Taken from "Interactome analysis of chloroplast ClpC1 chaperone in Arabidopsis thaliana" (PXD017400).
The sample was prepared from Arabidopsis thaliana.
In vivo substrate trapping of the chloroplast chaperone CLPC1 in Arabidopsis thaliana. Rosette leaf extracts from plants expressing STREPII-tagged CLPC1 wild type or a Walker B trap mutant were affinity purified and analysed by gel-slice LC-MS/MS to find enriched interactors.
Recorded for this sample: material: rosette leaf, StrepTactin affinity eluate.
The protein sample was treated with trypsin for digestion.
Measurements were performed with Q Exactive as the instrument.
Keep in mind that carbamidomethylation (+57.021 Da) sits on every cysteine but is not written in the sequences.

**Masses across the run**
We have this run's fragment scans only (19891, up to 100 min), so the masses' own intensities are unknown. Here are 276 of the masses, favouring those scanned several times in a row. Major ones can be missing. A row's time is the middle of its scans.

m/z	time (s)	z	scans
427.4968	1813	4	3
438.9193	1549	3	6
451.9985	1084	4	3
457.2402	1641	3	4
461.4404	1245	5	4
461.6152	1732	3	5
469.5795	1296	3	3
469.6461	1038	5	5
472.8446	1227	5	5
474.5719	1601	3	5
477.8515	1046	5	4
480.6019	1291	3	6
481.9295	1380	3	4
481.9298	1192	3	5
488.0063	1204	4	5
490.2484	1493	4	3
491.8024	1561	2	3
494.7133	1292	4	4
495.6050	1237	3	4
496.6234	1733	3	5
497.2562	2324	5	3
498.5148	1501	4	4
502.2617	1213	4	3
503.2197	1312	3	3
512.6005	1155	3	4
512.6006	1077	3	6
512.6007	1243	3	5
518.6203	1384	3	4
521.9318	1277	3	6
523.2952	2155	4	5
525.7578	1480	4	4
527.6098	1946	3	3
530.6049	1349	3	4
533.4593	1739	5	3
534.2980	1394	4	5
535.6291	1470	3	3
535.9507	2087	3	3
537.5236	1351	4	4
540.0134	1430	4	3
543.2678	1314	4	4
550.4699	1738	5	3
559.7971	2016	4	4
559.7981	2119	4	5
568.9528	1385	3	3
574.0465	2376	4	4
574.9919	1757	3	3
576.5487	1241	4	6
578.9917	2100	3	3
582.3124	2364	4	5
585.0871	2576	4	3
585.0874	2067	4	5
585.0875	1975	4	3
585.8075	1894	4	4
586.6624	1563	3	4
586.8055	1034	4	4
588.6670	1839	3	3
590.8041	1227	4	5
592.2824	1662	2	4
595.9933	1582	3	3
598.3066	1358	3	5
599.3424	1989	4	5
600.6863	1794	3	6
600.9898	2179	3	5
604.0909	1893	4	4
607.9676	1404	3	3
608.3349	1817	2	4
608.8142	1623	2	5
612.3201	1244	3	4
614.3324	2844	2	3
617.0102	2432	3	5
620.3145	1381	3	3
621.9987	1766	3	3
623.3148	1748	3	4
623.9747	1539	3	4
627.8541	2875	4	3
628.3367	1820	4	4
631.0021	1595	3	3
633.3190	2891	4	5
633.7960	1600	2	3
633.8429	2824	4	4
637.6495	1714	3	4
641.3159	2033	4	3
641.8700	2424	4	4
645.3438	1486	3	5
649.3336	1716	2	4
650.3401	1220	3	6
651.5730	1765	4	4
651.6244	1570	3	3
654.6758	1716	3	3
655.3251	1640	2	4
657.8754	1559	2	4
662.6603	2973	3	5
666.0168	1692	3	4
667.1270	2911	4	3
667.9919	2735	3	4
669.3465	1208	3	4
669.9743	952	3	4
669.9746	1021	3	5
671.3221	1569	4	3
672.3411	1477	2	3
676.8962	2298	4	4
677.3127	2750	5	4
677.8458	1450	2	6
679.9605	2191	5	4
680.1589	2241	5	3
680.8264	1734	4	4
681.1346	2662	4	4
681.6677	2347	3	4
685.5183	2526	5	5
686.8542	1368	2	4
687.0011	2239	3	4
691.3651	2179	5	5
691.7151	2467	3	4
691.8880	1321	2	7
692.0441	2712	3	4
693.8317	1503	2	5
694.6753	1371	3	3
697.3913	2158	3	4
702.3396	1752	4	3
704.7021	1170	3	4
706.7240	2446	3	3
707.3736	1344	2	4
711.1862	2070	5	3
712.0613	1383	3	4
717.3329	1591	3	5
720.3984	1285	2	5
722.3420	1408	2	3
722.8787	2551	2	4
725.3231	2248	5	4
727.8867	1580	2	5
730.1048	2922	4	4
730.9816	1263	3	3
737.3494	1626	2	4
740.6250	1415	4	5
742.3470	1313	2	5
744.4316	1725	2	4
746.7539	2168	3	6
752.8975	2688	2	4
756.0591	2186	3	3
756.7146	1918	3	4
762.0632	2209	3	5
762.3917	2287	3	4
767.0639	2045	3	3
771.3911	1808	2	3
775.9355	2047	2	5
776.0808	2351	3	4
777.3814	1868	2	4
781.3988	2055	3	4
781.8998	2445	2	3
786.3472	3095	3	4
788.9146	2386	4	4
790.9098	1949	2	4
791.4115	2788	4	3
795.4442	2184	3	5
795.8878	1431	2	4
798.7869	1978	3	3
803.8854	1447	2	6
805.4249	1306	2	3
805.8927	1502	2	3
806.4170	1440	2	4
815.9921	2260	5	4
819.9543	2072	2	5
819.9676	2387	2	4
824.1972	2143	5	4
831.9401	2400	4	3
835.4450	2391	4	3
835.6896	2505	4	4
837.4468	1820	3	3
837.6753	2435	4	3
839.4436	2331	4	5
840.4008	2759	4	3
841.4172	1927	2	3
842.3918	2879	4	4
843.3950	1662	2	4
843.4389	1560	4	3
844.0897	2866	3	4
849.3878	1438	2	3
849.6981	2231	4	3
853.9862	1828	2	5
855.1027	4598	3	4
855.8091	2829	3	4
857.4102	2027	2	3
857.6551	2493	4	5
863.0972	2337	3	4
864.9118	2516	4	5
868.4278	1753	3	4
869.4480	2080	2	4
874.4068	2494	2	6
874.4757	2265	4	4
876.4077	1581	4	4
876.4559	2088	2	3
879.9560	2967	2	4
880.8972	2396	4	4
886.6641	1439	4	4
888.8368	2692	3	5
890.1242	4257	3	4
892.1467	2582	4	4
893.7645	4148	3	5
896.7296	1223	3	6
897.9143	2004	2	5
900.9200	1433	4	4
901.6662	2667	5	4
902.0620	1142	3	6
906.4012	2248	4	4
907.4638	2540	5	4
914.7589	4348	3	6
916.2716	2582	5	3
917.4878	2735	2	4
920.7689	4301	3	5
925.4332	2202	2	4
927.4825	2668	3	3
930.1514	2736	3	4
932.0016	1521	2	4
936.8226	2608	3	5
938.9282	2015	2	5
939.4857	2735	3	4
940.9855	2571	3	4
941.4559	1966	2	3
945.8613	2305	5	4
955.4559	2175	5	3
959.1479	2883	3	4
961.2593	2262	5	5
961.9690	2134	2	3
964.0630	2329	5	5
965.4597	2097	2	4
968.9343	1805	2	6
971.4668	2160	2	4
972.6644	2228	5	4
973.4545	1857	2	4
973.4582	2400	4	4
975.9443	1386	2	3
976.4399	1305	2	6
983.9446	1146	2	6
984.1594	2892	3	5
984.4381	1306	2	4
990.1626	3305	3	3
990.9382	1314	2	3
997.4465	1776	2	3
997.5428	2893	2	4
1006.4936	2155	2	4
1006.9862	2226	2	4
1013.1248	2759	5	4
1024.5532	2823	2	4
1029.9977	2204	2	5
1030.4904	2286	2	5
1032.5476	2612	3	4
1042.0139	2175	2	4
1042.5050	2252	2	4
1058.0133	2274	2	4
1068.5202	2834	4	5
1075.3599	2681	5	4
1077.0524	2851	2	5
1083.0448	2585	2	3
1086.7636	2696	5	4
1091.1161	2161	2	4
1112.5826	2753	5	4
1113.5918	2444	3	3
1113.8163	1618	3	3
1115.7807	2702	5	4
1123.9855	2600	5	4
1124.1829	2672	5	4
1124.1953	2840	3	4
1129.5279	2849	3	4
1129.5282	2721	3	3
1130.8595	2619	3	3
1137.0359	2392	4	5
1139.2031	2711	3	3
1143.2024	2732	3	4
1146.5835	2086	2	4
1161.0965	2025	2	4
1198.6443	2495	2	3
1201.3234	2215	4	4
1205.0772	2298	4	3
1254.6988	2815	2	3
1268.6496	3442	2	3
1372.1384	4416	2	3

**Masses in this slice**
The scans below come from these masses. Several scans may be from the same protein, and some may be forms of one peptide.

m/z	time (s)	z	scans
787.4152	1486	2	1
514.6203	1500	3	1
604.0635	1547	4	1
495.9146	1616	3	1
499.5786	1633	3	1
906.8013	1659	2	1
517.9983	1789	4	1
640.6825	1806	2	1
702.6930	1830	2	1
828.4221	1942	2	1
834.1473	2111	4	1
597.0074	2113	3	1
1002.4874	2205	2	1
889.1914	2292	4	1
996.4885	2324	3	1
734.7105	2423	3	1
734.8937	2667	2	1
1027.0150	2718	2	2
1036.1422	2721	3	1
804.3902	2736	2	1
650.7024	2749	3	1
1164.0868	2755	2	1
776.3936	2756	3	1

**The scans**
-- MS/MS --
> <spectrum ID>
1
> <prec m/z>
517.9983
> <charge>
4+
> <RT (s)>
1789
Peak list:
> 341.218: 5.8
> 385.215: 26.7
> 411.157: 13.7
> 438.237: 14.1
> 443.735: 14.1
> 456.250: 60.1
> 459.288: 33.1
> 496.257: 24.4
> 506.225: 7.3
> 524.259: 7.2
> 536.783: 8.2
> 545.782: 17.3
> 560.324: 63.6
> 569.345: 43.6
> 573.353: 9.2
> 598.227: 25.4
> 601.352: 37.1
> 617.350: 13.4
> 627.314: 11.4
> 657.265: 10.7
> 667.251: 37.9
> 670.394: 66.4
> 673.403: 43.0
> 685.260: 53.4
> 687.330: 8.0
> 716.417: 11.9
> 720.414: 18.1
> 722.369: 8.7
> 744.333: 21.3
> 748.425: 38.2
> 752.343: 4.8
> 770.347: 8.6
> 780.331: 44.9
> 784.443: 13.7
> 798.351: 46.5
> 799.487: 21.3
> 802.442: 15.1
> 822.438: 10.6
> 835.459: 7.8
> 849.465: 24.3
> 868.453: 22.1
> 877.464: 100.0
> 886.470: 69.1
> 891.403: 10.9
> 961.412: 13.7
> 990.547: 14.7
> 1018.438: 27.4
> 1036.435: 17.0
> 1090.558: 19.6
Sequence: EYDAHSIYGFSETIATHK (90%)
Source protein: Alpha-xylosidase 1 (XYL1, Q9S7Y7)
Fragment assignments: y8 = 886.47, y6 = 670.39, y4 = 456.25, b6-H2O = 685.26, b7-H2O = 798.35, y5 = 569.35, b9-H2O = 1018.44, y3 = 385.22, b5-H2O = 598.23, y8-H2O = 868.45, y10 = 1090.56, y10^2 = 545.78, b9 = 1036.44, y8^2 = 443.74, b8-H2O = 961.41, y11^2 = 627.31, y10-H2O^2 = 536.78
Apparently also in the isolation window: ALRPYFELTNAVR [z=3] - b5 = 601.35, y6 = 673.40, y7 = 802.44, b7 = 877.46, b8 = 990.55

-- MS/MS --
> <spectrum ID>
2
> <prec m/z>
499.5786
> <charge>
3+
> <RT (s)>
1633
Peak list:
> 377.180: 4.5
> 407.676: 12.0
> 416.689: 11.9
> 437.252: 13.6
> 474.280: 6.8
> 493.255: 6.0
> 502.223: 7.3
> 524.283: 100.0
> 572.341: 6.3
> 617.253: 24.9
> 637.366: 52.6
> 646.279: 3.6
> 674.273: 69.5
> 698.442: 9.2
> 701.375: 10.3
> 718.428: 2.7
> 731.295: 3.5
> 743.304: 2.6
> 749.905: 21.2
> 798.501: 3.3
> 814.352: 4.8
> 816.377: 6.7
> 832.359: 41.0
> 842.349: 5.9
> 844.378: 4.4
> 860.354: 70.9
Sequence: RSEEDGWISVYR (99%)
Source protein: DPP6 N-terminal domain-like protein (C24_LOCUS2217, A0A5S9VGT3)
Fragment assignments: y4 = 524.28, b7 = 860.35, b6 = 674.27, y5 = 637.37, a7 = 832.36, b5 = 617.25, y3 = 437.25, b4 = 502.22, b7-H2O = 842.35, a6 = 646.28

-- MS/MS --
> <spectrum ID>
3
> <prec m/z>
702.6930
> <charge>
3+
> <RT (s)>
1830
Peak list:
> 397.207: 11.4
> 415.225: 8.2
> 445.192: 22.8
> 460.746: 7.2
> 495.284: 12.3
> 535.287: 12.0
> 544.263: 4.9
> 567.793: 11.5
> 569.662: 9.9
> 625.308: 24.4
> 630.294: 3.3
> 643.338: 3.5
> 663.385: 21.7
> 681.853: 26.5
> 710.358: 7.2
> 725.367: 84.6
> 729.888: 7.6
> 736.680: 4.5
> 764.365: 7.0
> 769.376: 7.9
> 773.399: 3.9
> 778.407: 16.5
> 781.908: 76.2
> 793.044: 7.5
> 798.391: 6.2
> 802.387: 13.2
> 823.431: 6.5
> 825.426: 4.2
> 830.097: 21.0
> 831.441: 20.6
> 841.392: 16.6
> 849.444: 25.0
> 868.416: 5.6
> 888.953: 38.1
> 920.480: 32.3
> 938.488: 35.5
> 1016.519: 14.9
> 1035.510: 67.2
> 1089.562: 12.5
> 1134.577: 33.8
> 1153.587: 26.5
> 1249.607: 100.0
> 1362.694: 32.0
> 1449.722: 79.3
Sequence: TEVDVISIDVDAADKSSSVR (99%)
Source protein: DPP6 N-terminal domain-like protein (C24_LOCUS2217, A0A5S9VGT3)
Fragment assignments: y12 = 1249.61, y14^2 = 725.37, y14 = 1449.72, y15^2 = 781.91, y10 = 1035.51, y17^2 = 888.95, y18^2 = 938.49, y11 = 1134.58, y9 = 920.48, y13 = 1362.69, y13^2 = 681.85, y8 = 849.44, y12^2 = 625.31, b4 = 445.19, y6 = 663.39, y16^2 = 831.44, y7 = 778.41, y5 = 535.29, y11^2 = 567.79, y9^2 = 460.75, b5 = 544.26, y15-NH3^2 = 773.40

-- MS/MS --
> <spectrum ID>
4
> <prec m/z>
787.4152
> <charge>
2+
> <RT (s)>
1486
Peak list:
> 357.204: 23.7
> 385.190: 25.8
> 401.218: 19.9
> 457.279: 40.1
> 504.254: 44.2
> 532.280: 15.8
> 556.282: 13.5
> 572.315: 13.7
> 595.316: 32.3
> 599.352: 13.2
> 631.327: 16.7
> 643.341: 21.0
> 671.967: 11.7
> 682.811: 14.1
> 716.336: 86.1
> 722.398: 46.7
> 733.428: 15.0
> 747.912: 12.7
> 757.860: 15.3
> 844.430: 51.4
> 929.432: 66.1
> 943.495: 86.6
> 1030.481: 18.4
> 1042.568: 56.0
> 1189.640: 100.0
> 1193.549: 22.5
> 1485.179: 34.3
Sequence: MPGVFVVKPDGSGQR (90%)
Source protein: DPP6 N-terminal domain-like protein (C24_LOCUS2217, A0A5S9VGT3)
Fragment assignments: y11 = 1189.64, y9 = 943.50, y7 = 716.34, y10 = 1042.57, y8 = 844.43, y5 = 504.25, y11^2 = 595.32, b4 = 385.19, int. PGVF = 401.22, b6 = 631.33

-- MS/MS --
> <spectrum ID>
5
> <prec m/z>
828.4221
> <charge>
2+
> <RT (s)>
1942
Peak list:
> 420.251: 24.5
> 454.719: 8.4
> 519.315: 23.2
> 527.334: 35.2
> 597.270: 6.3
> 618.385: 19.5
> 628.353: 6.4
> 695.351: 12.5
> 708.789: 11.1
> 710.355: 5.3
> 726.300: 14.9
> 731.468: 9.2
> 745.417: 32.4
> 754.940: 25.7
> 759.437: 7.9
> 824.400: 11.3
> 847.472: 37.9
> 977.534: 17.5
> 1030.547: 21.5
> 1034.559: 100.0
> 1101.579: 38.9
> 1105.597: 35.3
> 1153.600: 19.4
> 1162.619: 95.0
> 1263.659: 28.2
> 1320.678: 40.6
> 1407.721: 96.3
Sequence: TFSGTGAGMDIVVSSVK (99%)
Source protein: 2-isopropylmalate synthase 1, chloroplastic (IPMS1, Q9LPR4) (or a close relative)
Fragment assignments: y10 = 1034.56, y15 = 1407.72, y12 = 1162.62, y14 = 1320.68, y11 = 1105.60, y13 = 1263.66, y4 = 420.25, y5 = 519.32, y6 = 618.39, y9 = 977.53, y7 = 731.47

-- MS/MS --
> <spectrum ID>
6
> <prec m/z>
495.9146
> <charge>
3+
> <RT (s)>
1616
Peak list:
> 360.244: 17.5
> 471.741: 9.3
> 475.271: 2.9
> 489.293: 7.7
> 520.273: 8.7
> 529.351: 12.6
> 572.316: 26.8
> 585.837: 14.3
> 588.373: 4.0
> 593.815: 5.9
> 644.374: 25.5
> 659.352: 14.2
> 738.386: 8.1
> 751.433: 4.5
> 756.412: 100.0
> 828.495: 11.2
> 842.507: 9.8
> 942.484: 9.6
Sequence: NNAFPWPSPDGKR (99%)
Source protein: DPP6 N-terminal domain-like protein (C24_LOCUS2217, A0A5S9VGT3)
Fragment assignments: y7 = 756.41, y5 = 572.32, y3 = 360.24, y6 = 659.35, y8 = 942.48, y8^2 = 471.74, y9^2 = 520.27, y7-H2O = 738.39, y10^2 = 593.82, y4 = 475.27

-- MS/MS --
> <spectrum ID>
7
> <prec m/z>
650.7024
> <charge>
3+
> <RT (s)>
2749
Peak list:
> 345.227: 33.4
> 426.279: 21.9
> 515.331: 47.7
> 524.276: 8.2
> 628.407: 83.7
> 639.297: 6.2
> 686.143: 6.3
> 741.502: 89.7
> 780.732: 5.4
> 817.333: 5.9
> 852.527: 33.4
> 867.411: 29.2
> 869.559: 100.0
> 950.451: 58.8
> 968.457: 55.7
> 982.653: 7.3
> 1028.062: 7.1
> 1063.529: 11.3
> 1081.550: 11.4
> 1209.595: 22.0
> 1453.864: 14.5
Sequence: VLEDQMFKFALLIGLGR (90%)
Source protein: F21B23.7 protein (F21B23.7, Q9LKV2)
Fragment assignments: y7 = 741.50, y6 = 628.41, y5 = 515.33, y3 = 345.23, b10 = 1209.60

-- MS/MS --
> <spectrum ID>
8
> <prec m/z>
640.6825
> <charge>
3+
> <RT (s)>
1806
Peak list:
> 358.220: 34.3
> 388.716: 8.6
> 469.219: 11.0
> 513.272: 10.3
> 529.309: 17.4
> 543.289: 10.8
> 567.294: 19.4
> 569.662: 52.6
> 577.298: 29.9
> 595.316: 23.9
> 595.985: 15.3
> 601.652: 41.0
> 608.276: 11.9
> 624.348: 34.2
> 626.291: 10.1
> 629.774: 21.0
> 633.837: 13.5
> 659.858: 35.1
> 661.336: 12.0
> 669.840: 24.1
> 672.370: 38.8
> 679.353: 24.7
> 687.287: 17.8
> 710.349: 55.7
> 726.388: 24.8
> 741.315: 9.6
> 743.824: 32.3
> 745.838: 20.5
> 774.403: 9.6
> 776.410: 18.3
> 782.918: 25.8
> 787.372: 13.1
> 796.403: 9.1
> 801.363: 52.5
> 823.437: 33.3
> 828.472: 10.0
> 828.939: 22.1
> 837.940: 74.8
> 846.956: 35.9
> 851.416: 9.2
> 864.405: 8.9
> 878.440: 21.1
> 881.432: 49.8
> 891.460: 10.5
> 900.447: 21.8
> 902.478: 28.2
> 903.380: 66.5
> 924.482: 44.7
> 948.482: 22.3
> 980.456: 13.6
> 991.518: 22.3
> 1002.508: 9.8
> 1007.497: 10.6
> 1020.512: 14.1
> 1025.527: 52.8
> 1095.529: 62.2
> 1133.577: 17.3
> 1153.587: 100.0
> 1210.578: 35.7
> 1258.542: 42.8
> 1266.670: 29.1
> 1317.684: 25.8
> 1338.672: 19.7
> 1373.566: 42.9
Sequence: VQQLLKDFFEGKEPNK (99%)
Source protein: Heat shock 70 kDa protein BIP1 (BIP1, Q9LKR3) (or a close relative)
Fragment assignments: y6 = 672.37, y14^2 = 846.96, y10 = 1210.58, y15-NH3^2 = 902.48, y13^2 = 782.92, y12^2 = 726.39, y11^2 = 669.84, y8 = 948.48, y11 = 1338.67

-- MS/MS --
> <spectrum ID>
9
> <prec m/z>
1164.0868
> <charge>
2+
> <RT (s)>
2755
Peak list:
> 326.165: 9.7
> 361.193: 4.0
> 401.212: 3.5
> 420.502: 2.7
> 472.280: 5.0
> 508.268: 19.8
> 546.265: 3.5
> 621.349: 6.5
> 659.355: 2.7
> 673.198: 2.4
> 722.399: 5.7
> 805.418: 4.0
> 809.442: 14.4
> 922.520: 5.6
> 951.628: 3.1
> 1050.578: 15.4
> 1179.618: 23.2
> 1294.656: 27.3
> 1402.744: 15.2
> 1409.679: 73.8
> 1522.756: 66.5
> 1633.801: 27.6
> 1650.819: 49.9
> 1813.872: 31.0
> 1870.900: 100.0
Sequence: LTELGYQLDDEQLSTIFWR (99%)
Source protein: 2-isopropylmalate synthase 1, chloroplastic (IPMS1, Q9LPR4)
Fragment assignments: y15 = 1870.90, y11 = 1409.68, y12 = 1522.76, y13 = 1650.82, y14 = 1813.87, y13-NH3 = 1633.80, y10 = 1294.66, y9 = 1179.62, y3 = 508.27, y8 = 1050.58, y6 = 809.44, b3-H2O = 326.17, y4 = 621.35, y5 = 722.40, y7 = 922.52, y2 = 361.19, b7 = 805.42

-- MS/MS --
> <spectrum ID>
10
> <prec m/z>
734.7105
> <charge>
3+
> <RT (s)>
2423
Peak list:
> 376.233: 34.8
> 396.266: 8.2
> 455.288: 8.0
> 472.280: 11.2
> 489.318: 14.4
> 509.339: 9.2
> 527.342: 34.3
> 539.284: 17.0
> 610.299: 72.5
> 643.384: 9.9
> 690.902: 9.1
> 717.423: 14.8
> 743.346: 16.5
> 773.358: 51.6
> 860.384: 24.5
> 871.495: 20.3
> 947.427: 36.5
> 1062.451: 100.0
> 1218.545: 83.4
Sequence: YVLILDPGIGVDSSYGTYNR (90%)
Source protein: Maltase (AT9943_LOCUS18913, A0A7G2FDZ4)
Fragment assignments: y9 = 1062.45, y11 = 1218.55, y5 = 610.30, y6 = 773.36, y8 = 947.43, y7 = 860.38, b8 = 871.50, int. PGIGVD = 539.28, y14^2 = 743.35, b6 = 717.42, int. LILD = 455.29

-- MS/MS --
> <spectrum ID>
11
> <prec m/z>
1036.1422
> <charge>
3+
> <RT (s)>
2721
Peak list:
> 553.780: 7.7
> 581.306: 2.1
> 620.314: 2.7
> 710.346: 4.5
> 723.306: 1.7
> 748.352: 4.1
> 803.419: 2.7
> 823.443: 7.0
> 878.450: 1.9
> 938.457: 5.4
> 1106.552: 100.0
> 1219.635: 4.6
Sequence: SEATYSGYTCYTGIADFIPADIESVGYR (60%); else something unlisted (40%)
Source protein: Zeaxanthin epoxidase, chloroplastic (ZEP, Q9FGC7), if the peptide is right
Fragment assignments: y10 = 1106.55, y10^2 = 553.78, y7 = 823.44, y8 = 938.46, y11 = 1219.64, y6 = 710.35, y5 = 581.31

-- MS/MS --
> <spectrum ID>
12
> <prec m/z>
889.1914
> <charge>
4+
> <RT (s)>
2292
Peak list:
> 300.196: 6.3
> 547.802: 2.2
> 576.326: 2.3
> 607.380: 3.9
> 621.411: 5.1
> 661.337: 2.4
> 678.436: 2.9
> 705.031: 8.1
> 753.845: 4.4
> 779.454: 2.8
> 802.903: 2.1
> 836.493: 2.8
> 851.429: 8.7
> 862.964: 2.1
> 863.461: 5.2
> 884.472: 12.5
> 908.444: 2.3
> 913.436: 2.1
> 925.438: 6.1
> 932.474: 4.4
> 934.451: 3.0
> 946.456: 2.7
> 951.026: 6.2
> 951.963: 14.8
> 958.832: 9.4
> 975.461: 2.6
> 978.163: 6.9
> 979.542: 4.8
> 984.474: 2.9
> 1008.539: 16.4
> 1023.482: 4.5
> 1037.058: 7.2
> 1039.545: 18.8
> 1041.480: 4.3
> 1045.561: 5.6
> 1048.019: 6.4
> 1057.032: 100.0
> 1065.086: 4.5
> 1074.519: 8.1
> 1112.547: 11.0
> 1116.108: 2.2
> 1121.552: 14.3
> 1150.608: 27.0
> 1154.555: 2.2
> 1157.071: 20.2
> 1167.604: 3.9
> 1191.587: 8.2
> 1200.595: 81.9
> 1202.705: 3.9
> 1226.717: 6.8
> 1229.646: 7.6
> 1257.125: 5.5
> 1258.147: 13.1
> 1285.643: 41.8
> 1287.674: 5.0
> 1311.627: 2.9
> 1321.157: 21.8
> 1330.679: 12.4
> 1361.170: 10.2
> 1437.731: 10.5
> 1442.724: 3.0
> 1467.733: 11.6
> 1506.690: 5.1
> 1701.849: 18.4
Sequence: SLVFTSDYAGISAEPISNPHHYQPYGDIFTVK (99%)
Source protein: DPP6 N-terminal domain-like protein (C24_LOCUS2217, A0A5S9VGT3)
Fragment assignments: y18^2 = 1057.03, y21^2 = 1200.60, y23^2 = 1285.64, y24^2 = 1321.16, y20^2 = 1157.07, y9 = 1039.55, y14 = 1701.85, y16^2 = 951.96, y19^2 = 1121.55, y11 = 1330.68, y12 = 1467.73, b21^2 = 1112.55, y14^2 = 851.43, y21-H2O^2 = 1191.59, y18^3 = 705.03, y18-H2O^2 = 1048.02, b3 = 300.20, y22^2 = 1257.13, b10-H2O = 1023.48, b10 = 1041.48, y10 = 1167.60, y5 = 607.38, b9 = 984.47, y15^2 = 908.44, b11 = 1154.56, y13^2 = 802.90, b8 = 913.44

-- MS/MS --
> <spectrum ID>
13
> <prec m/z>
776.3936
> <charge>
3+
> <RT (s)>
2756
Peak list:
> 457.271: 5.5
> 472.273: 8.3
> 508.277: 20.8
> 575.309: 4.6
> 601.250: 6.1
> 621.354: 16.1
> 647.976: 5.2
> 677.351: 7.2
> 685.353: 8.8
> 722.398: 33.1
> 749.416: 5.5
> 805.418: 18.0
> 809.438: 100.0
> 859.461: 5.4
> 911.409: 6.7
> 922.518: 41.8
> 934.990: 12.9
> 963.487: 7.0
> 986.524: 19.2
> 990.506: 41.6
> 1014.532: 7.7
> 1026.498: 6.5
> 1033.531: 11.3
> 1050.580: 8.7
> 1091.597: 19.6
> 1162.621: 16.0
Same neutral mass as scan 9, at another charge and at about the same time. Shared peaks include that scan's b7, y3, y4, y5, y6, y7 and y8.
Sequence: LTELGYQLDDEQLSTIFWR (99%)
Source protein: 2-isopropylmalate synthase 1, chloroplastic (IPMS1, Q9LPR4)
Fragment assignments: y6 = 809.44, y7 = 922.52, y5 = 722.40, y3 = 508.28, b7 = 805.42, y4 = 621.35, b9 = 1033.53, y8 = 1050.58, b6 = 677.35, b4 = 457.27

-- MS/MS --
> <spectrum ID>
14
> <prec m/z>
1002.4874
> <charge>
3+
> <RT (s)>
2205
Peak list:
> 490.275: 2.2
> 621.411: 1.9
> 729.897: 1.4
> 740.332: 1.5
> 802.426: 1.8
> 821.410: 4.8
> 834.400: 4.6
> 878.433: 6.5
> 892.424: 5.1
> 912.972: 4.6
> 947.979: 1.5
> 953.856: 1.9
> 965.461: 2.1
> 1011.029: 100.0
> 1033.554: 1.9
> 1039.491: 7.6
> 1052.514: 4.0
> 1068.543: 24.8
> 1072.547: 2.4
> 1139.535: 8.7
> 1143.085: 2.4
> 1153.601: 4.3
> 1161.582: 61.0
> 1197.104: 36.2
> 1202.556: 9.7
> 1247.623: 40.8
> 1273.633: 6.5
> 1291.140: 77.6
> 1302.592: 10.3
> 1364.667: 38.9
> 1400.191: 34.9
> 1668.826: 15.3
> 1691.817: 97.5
Sequence: GM[+15.9949]AFSTAWDPVRPGIVYSSSGPTFATER via the M+2 peak (99%)
Source protein: DPP6 N-terminal domain-like protein (C24_LOCUS2217, A0A5S9VGT3)
Fragment assignments: y19^2 = 1011.03, y24^2 = 1291.14, y21^2 = 1161.58, y23^2 = 1247.62, y25^2 = 1364.67, y22^2 = 1197.10, y26^2 = 1400.19, y20^2 = 1068.54, y16 = 1668.83, y12 = 1302.59, y11 = 1139.54, y8 = 878.43, y7 = 821.41, y17^2 = 912.97, y10 = 1052.51, y9 = 965.46

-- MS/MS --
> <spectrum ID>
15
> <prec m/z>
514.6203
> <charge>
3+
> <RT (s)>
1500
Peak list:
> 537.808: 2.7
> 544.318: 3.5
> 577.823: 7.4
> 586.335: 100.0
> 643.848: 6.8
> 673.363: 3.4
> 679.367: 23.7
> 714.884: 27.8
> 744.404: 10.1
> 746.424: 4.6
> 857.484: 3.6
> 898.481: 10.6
Sequence: LAADPATRPVFEVR (90%)
Source protein: Serine/threonine-protein kinase STY8 (STY8, O22558)
Fragment assignments: y10^2 = 586.34, y13^2 = 714.88, y12^2 = 679.37, y10-NH3^2 = 577.82, y11^2 = 643.85, y6 = 746.42, y9^2 = 537.81

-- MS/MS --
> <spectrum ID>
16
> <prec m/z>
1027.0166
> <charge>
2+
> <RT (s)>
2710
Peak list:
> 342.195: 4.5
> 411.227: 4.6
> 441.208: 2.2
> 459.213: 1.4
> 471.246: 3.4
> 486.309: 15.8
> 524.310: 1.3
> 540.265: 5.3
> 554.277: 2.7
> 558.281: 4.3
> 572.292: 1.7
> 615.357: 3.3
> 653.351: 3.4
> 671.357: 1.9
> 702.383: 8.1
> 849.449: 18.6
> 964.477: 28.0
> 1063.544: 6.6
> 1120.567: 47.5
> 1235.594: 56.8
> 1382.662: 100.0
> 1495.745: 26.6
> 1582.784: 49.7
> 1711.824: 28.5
Sequence: VEIESLFDGVDFSEPLTR (99%)
Source protein: Heat shock 70 kDa protein BIP1 (BIP1, Q9LKR3) (or a close relative)
Fragment assignments: y12 = 1382.66, y11 = 1235.59, y14 = 1582.78, y10 = 1120.57, y15 = 1711.82, y8 = 964.48, y13 = 1495.75, y7 = 849.45, y4 = 486.31, y6 = 702.38, y9 = 1063.54, b5-H2O = 540.27, b5 = 558.28, b6-H2O = 653.35, b4 = 471.25, b6 = 671.36, int. EIES = 459.21

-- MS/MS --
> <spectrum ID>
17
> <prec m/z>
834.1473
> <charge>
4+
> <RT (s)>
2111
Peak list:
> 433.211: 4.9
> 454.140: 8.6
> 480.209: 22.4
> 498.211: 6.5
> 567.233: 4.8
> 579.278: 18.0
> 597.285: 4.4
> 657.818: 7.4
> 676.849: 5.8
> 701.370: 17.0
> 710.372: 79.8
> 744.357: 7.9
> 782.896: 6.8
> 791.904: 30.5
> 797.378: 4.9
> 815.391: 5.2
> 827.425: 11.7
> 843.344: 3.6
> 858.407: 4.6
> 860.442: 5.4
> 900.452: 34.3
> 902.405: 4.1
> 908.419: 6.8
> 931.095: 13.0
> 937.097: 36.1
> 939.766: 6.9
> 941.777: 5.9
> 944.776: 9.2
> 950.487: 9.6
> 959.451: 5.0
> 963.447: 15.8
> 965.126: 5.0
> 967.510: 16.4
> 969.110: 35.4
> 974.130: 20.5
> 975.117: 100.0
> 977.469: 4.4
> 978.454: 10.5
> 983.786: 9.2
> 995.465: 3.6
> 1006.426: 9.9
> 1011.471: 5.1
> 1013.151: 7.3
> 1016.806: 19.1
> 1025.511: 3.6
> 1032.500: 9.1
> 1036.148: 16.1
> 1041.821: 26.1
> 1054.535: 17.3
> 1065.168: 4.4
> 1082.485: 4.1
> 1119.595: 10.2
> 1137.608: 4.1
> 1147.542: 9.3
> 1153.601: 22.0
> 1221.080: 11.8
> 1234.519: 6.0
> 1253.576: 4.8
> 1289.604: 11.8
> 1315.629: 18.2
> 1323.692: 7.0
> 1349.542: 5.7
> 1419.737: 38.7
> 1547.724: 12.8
Sequence: unknown

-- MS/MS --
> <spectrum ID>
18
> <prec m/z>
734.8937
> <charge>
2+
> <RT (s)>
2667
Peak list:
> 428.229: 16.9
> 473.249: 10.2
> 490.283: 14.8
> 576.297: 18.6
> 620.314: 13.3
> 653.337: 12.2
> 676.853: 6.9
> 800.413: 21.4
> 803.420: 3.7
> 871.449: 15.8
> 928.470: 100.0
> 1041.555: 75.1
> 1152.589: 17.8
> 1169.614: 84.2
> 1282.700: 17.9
Sequence: WIQLGAFYPFAR (99%)
Source protein: Maltase (AT9943_LOCUS18913, A0A7G2FDZ4)
Fragment assignments: y8 = 928.47, y10 = 1169.61, y9 = 1041.56, y6 = 800.41, y11 = 1282.70, y10-NH3 = 1152.59, b3 = 428.23, y7 = 871.45, y4 = 490.28, y5 = 653.34, y4-NH3 = 473.25

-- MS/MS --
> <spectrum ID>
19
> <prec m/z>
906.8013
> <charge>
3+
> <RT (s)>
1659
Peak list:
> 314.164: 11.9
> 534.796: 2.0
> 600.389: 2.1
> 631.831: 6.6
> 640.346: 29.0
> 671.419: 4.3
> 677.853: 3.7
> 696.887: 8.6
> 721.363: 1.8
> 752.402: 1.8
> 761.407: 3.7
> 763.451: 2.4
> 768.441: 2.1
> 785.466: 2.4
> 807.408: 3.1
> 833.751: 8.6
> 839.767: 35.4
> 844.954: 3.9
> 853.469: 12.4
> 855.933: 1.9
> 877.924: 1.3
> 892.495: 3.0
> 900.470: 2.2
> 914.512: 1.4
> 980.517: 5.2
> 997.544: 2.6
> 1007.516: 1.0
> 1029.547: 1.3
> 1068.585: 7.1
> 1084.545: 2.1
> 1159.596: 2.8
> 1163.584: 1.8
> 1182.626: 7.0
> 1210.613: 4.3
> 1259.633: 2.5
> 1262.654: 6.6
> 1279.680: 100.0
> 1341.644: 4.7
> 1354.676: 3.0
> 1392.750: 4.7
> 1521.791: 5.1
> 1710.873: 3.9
Sequence: VTPPGVHAFTPATSPNNHEFVAVATR via the M+1 peak (90%)
Source protein: DPP6 N-terminal domain-like protein (C24_LOCUS2217, A0A5S9VGT3)
Fragment assignments: y24^3 = 839.77, y23^2 = 1210.61, y16 = 1710.87, y12^2 = 677.85, y15^2 = 807.41, y8 = 892.50, y12 = 1354.68, y7 = 763.45, prec-H2O^3 = 900.47, y16^2 = 855.93, y13^2 = 721.36, y9 = 1029.55, b10 = 1007.52

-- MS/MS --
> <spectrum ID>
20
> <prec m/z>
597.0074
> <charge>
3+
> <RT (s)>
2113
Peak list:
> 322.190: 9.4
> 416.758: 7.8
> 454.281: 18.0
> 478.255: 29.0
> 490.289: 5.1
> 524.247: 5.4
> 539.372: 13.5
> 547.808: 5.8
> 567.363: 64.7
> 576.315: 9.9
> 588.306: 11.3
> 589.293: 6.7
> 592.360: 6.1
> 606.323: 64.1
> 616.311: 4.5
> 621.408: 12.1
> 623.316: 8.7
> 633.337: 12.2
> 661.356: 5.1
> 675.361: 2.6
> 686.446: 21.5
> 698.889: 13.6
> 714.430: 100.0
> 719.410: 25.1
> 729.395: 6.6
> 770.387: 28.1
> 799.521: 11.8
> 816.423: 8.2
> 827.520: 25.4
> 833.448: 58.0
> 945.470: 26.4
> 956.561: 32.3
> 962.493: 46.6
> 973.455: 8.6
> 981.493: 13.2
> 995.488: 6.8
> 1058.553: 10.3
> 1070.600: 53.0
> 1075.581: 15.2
Sequence: RSPLLFLENIQTTTR (99%)
Source protein: DPP6 N-terminal domain-like protein (C24_LOCUS2217, A0A5S9VGT3)
Fragment assignments: b6 = 714.43, b5 = 567.36, y5 = 606.32, y7 = 833.45, b9 = 1070.60, y8 = 962.49, b8 = 956.56, y4 = 478.26, y8-NH3 = 945.47, b7 = 827.52, y6 = 719.41, b4 = 454.28, y9 = 1075.58, a5 = 539.37, a7 = 799.52, y5-H2O = 588.31, y9-NH3 = 1058.55, y7-NH3 = 816.42, y5-NH3 = 589.29

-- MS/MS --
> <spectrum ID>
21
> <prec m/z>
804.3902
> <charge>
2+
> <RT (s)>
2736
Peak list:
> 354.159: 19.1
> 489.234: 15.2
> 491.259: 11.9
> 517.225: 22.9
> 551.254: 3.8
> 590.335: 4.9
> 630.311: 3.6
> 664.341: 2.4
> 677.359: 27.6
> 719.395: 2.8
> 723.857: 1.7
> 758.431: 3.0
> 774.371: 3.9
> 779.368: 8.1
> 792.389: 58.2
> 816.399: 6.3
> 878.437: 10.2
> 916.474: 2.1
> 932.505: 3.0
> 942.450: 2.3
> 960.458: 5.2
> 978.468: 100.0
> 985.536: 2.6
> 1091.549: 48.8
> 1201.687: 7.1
Sequence: [-17.0265]-QELYLWDSVASSAR (99%)
Source protein: Maltase (AT9943_LOCUS18913, A0A7G2FDZ4)
Fragment assignments: y9 = 978.47, y8 = 792.39, y10 = 1091.55, y7 = 677.36, b4 = 517.23, b3 = 354.16, a4 = 489.23, y5 = 491.26, b6 = 816.40, y9-H2O = 960.46, y6 = 590.34, y8-H2O = 774.37, b5 = 630.31

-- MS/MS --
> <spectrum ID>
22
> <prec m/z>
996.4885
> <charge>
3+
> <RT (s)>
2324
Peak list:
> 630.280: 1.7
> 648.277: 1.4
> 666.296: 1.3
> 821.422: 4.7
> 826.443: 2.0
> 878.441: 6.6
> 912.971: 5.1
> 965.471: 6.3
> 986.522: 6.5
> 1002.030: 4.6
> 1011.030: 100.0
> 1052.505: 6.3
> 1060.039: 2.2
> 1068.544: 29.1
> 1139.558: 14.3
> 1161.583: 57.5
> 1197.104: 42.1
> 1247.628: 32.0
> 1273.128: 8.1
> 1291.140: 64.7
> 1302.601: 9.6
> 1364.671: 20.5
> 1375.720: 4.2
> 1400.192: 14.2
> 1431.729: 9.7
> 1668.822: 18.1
Sequence: GMAFSTAWDPVRPGIVYSSSGPTFATER (99%)
Source protein: DPP6 N-terminal domain-like protein (C24_LOCUS2217, A0A5S9VGT3)
Fragment assignments: y19^2 = 1011.03, y24^2 = 1291.14, y21^2 = 1161.58, y22^2 = 1197.10, y23^2 = 1247.63, y20^2 = 1068.54, y25^2 = 1364.67, y16 = 1668.82, y26^2 = 1400.19, y12 = 1302.60, y8 = 878.44, y9 = 965.47, y10 = 1052.51, y17^2 = 912.97, y7 = 821.42, y19-H2O^2 = 1002.03, y20-NH3^2 = 1060.04, b7-H2O = 648.28, b7 = 666.30

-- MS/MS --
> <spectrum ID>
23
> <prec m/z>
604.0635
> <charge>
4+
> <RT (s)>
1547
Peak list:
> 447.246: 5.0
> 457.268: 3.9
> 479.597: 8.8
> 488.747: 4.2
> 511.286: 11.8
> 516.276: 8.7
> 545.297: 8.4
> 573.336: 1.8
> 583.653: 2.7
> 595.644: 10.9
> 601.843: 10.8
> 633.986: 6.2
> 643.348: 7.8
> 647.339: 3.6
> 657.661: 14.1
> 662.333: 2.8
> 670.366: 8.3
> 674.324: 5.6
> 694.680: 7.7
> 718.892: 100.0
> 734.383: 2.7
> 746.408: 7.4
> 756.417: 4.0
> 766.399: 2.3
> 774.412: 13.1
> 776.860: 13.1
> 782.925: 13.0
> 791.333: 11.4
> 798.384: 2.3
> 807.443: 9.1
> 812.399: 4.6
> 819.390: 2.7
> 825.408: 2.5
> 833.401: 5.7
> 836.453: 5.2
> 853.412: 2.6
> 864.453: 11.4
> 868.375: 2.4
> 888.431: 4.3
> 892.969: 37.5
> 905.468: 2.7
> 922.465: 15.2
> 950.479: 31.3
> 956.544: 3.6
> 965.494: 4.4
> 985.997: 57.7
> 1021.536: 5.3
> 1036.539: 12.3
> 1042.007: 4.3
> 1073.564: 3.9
Sequence: LVTEADGYQPHLIAPEQGYRR (99%)
Source protein: Phragmoplastin DRP1A (DRP1A, P42697)
Fragment assignments: y12^2 = 718.89, y17^2 = 986.00, y15^2 = 892.97, y16^2 = 950.48, y17^3 = 657.66, y13-NH3^2 = 774.41, y13^2 = 782.93, y14^2 = 864.45, y15^3 = 595.64, y10^2 = 601.84, y12^3 = 479.60, y9^2 = 545.30, y11^2 = 670.37, y16^3 = 633.99, y11^3 = 447.25, b19^2 = 1042.01, y7-NH3 = 888.43, y8^2 = 488.75, y5-NH3 = 662.33, y7 = 905.47

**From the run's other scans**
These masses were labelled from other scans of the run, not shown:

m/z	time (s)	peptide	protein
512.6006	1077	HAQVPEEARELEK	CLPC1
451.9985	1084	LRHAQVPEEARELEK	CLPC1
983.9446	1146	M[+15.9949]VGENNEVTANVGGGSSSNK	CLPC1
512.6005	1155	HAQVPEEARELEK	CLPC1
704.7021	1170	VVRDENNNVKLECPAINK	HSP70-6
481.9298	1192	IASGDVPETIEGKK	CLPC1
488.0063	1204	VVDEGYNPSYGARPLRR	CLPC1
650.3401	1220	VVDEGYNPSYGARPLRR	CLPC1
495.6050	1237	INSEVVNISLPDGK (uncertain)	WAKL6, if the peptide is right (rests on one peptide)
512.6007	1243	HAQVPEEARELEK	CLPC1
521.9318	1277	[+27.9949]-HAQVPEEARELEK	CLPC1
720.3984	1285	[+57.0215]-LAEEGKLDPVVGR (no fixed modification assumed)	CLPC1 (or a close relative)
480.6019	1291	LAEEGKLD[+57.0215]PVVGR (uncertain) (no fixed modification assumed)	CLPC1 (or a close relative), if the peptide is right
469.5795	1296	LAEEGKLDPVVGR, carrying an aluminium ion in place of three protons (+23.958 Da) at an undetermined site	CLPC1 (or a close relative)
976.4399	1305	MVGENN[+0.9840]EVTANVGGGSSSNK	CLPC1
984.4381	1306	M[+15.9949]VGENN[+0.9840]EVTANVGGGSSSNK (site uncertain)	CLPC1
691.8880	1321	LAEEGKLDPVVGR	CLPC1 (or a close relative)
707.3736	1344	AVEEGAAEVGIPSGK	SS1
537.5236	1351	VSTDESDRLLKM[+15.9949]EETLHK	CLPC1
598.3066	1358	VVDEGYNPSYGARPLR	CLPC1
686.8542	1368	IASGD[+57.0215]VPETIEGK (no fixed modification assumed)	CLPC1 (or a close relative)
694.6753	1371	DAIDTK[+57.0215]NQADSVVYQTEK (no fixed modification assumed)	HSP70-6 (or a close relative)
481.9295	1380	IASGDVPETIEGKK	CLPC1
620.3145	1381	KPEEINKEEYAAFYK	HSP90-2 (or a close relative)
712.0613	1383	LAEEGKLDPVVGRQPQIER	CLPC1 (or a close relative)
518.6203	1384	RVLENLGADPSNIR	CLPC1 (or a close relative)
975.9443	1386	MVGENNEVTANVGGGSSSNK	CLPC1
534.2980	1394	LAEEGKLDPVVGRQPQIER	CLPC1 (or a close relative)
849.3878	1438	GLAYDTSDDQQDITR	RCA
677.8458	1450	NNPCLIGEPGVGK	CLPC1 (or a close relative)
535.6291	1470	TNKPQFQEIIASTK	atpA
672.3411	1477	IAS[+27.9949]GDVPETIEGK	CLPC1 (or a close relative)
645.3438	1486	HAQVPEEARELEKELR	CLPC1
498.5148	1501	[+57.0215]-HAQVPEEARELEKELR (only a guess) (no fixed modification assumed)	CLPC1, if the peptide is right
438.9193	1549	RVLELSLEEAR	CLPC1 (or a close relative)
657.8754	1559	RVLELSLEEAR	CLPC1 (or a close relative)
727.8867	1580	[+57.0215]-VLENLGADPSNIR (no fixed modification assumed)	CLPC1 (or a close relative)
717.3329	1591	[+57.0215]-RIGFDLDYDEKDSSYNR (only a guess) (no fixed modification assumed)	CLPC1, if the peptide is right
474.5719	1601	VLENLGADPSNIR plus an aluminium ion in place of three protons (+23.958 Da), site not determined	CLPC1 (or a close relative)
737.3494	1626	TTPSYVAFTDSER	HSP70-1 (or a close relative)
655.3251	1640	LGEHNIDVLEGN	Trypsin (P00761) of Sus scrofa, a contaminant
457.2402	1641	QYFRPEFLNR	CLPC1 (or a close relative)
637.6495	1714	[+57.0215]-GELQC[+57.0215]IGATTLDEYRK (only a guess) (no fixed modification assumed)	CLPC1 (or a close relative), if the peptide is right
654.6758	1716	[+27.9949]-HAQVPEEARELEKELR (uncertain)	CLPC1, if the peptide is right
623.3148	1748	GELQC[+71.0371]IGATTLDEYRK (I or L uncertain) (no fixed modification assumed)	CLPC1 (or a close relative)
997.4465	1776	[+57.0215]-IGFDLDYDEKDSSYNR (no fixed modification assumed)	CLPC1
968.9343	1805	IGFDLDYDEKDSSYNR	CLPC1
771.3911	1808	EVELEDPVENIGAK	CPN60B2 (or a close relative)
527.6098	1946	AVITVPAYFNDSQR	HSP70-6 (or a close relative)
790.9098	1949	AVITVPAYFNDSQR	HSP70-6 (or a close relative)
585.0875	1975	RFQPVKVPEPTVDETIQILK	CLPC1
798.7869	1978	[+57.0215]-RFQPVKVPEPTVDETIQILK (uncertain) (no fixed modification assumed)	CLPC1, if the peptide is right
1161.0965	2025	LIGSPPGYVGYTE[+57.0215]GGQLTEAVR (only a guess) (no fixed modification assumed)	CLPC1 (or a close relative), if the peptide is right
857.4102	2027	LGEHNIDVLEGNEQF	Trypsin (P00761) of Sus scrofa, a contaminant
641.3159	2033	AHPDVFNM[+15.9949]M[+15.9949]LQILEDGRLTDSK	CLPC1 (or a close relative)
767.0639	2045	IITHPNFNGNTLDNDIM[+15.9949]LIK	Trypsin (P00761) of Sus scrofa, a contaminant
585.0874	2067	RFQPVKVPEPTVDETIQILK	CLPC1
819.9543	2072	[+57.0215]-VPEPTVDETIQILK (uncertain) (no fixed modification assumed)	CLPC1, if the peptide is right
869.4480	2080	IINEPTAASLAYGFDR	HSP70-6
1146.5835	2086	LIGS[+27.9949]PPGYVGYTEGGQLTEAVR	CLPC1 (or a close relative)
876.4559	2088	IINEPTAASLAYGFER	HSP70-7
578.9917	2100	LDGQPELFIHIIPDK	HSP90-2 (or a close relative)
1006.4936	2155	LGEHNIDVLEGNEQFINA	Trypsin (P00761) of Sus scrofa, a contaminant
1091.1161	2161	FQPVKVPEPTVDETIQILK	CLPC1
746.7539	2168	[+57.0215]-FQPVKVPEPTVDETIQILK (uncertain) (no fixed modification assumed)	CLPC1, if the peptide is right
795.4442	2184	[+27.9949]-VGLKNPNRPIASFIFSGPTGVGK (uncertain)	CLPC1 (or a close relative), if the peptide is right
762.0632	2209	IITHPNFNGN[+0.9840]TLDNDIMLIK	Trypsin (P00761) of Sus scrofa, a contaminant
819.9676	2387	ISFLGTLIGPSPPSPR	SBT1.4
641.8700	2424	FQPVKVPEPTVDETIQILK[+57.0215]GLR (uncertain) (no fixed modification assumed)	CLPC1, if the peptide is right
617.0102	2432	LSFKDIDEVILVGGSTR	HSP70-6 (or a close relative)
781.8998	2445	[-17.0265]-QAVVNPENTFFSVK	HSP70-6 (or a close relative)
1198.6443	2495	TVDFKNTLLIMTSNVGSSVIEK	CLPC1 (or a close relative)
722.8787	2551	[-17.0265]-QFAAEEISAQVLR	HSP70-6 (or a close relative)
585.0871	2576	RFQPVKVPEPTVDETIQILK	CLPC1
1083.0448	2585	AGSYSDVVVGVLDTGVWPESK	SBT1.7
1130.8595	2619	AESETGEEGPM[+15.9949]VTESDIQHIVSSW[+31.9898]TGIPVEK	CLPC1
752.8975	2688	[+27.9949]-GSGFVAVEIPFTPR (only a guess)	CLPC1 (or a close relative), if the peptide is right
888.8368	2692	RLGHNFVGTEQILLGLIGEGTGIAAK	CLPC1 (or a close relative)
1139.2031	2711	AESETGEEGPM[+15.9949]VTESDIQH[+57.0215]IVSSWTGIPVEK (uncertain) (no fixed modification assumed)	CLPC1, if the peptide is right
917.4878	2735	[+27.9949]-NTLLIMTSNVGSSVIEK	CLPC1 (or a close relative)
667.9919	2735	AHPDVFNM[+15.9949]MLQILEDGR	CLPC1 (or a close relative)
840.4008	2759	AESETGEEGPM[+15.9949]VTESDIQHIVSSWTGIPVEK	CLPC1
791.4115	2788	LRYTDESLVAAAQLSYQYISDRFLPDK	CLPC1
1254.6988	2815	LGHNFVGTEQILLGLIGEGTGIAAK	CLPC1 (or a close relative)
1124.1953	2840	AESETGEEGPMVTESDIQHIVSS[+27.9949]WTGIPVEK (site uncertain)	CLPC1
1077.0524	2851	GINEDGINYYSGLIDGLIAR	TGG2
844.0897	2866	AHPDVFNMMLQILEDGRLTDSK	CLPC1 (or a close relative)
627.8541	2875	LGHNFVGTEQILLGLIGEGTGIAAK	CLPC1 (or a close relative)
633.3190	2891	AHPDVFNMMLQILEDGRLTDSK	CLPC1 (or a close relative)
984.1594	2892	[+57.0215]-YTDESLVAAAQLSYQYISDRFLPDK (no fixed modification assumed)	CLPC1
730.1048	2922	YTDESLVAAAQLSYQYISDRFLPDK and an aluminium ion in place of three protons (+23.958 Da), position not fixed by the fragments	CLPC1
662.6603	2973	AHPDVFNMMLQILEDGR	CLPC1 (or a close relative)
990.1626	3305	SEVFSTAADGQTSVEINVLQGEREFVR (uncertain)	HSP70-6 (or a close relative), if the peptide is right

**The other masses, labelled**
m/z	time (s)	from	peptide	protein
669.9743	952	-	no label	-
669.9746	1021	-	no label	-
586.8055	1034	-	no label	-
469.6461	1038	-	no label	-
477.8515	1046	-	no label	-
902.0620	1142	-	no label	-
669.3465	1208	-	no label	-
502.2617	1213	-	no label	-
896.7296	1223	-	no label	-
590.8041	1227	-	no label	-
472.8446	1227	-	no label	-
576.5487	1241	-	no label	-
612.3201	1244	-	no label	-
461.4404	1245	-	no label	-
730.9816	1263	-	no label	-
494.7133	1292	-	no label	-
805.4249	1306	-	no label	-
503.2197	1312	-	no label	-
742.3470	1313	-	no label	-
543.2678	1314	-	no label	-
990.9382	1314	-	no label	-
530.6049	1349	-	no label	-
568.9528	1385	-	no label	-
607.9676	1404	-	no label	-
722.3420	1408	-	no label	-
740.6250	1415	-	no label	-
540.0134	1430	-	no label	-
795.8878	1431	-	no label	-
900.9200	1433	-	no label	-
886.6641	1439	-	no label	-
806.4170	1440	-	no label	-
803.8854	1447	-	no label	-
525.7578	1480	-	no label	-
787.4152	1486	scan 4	MPGVFVVKPDGSGQR	DPP6 N-terminal domain-like protein (A0A5S9VGT3)
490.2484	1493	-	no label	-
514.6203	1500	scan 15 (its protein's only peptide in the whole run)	LAADPATRPVFEVR	STY8 (rests on one peptide)
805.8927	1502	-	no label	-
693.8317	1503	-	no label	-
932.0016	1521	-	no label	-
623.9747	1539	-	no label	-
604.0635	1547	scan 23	LVTEADGYQPHLIAPEQGYRR	DRP1A
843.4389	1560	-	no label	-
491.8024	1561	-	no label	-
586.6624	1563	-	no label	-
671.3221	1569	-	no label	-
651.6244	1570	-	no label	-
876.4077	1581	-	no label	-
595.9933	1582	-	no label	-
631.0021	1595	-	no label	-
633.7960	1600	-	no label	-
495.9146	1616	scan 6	NNAFPWPSPDGKR	DPP6 N-terminal domain-like protein (A0A5S9VGT3)
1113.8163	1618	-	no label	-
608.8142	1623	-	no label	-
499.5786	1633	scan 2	RSEEDGWISVYR	DPP6 N-terminal domain-like protein (A0A5S9VGT3)
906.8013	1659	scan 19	VTPPGVHAFTPATSPNNHEFVAVATR via the M+1 peak	DPP6 N-terminal domain-like protein (A0A5S9VGT3)
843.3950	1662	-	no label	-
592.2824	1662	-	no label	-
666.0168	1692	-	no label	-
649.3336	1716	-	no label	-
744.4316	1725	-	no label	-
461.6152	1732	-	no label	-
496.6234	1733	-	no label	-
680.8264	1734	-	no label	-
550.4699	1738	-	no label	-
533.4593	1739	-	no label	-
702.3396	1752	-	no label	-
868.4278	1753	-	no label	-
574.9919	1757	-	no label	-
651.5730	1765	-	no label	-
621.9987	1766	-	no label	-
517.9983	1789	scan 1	EYDAHSIYGFSETIATHK	XYL1
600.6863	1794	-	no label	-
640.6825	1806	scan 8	VQQLLKDFFEGKEPNK	BIP1 (or a close relative)
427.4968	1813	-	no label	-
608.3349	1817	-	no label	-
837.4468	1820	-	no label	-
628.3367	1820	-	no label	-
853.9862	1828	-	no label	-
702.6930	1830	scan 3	TEVDVISIDVDAADKSSSVR	DPP6 N-terminal domain-like protein (A0A5S9VGT3)
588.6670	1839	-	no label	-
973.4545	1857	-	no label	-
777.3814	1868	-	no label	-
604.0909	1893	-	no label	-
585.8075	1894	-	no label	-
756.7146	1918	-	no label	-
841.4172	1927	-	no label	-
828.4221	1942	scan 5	TFSGTGAGMDIVVSSVK	IPMS1 (or a close relative)
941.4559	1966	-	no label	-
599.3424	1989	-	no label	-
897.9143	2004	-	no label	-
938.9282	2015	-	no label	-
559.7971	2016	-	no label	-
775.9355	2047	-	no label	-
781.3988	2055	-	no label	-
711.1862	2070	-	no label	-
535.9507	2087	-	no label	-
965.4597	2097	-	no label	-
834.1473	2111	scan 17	no label	-
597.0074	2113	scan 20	RSPLLFLENIQTTTR	DPP6 N-terminal domain-like protein (A0A5S9VGT3)
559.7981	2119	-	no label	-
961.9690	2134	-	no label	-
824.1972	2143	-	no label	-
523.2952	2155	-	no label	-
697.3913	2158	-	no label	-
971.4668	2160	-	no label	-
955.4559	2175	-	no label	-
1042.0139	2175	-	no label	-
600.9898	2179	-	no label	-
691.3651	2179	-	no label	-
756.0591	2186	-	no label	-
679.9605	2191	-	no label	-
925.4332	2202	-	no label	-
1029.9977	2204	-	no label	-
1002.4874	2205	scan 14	GM[+15.9949]AFSTAWDPVRPGIVYSSSGPTFATER via the M+2 peak	DPP6 N-terminal domain-like protein (A0A5S9VGT3)
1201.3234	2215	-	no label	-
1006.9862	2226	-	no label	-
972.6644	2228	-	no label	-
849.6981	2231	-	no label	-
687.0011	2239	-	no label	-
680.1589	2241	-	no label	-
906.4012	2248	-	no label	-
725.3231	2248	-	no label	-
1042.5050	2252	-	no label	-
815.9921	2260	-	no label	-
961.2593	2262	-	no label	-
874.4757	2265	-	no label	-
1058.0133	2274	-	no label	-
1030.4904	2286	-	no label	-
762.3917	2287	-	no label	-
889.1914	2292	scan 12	SLVFTSDYAGISAEPISNPHHYQPYGDIFTVK	DPP6 N-terminal domain-like protein (A0A5S9VGT3)
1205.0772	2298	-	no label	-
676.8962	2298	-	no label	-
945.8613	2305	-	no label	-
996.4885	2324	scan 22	GMAFSTAWDPVRPGIVYSSSGPTFATER	DPP6 N-terminal domain-like protein (A0A5S9VGT3)
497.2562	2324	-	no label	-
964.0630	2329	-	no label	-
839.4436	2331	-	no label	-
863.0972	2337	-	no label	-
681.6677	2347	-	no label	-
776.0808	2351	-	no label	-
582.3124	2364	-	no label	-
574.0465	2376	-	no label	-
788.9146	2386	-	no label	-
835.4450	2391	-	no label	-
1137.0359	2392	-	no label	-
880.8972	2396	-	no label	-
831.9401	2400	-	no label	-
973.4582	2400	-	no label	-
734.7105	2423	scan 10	YVLILDPGIGVDSSYGTYNR	Maltase (A0A7G2FDZ4)
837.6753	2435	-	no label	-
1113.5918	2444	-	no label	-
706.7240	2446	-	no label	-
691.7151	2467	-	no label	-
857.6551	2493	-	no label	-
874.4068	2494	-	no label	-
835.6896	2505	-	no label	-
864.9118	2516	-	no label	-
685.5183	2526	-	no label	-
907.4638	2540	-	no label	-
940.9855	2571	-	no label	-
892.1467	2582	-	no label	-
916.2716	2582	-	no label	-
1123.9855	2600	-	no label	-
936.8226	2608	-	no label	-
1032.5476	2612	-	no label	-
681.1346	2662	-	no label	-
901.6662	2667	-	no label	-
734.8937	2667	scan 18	WIQLGAFYPFAR	Maltase (A0A7G2FDZ4)
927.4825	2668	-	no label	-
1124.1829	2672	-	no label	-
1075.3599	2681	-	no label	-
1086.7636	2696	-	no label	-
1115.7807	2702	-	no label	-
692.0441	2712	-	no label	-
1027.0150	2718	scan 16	VEIESLFDGVDFSEPLTR	BIP1 (or a close relative)
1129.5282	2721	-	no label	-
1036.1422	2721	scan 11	SEATYSGYTCYTGIADFIPADIESVGYR (uncertain)	ZEP, if the peptide is right
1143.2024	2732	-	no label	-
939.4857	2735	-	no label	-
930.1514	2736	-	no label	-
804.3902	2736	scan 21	[-17.0265]-QELYLWDSVASSAR	Maltase (A0A7G2FDZ4)
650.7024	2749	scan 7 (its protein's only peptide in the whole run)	VLEDQMFKFALLIGLGR	F21B23.7 (rests on one peptide)
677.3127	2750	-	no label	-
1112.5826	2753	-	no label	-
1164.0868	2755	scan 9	LTELGYQLDDEQLSTIFWR	IPMS1
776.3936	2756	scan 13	LTELGYQLDDEQLSTIFWR	IPMS1
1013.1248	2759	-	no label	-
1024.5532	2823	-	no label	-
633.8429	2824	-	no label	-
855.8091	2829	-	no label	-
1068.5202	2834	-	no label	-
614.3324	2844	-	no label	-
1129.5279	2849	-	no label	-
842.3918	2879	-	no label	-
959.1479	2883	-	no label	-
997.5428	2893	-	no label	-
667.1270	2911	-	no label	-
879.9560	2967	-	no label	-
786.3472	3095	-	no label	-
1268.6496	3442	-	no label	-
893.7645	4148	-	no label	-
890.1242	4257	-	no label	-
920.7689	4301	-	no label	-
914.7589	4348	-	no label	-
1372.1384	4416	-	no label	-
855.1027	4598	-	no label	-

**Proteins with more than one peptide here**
- Scans 2, 3, 4, 6, 12, 14, 19, 20 and 22: 8 peptides of DPP6 N-terminal domain-like protein (C24_LOCUS2217, A0A5S9VGT3). These scans cover residues 278-289, 308-333, 390-404, 430-444, 449-496, 504-516 and 613-644 of its 706 residues.
- Scans 5, 9 and 13: 2 peptides of 2-isopropylmalate synthase 1, chloroplastic (IPMS1, Q9LPR4). These scans cover residues 439-457 and 586-602 of its 631 residues. 1 of the peptides could also come from a close relative.
- Scans 8 and 16: 2 peptides of Heat shock 70 kDa protein BIP1 (BIP1, Q9LKR3). These scans cover residues 313-330 and 377-392 of its 669 residues. Each could also come from a close relative.
- Scans 10, 18 and 21: 3 peptides of Maltase (AT9943_LOCUS18913, A0A7G2FDZ4). These scans cover residues 805-824, 1025-1036 and 1046-1059 of its 1324 residues.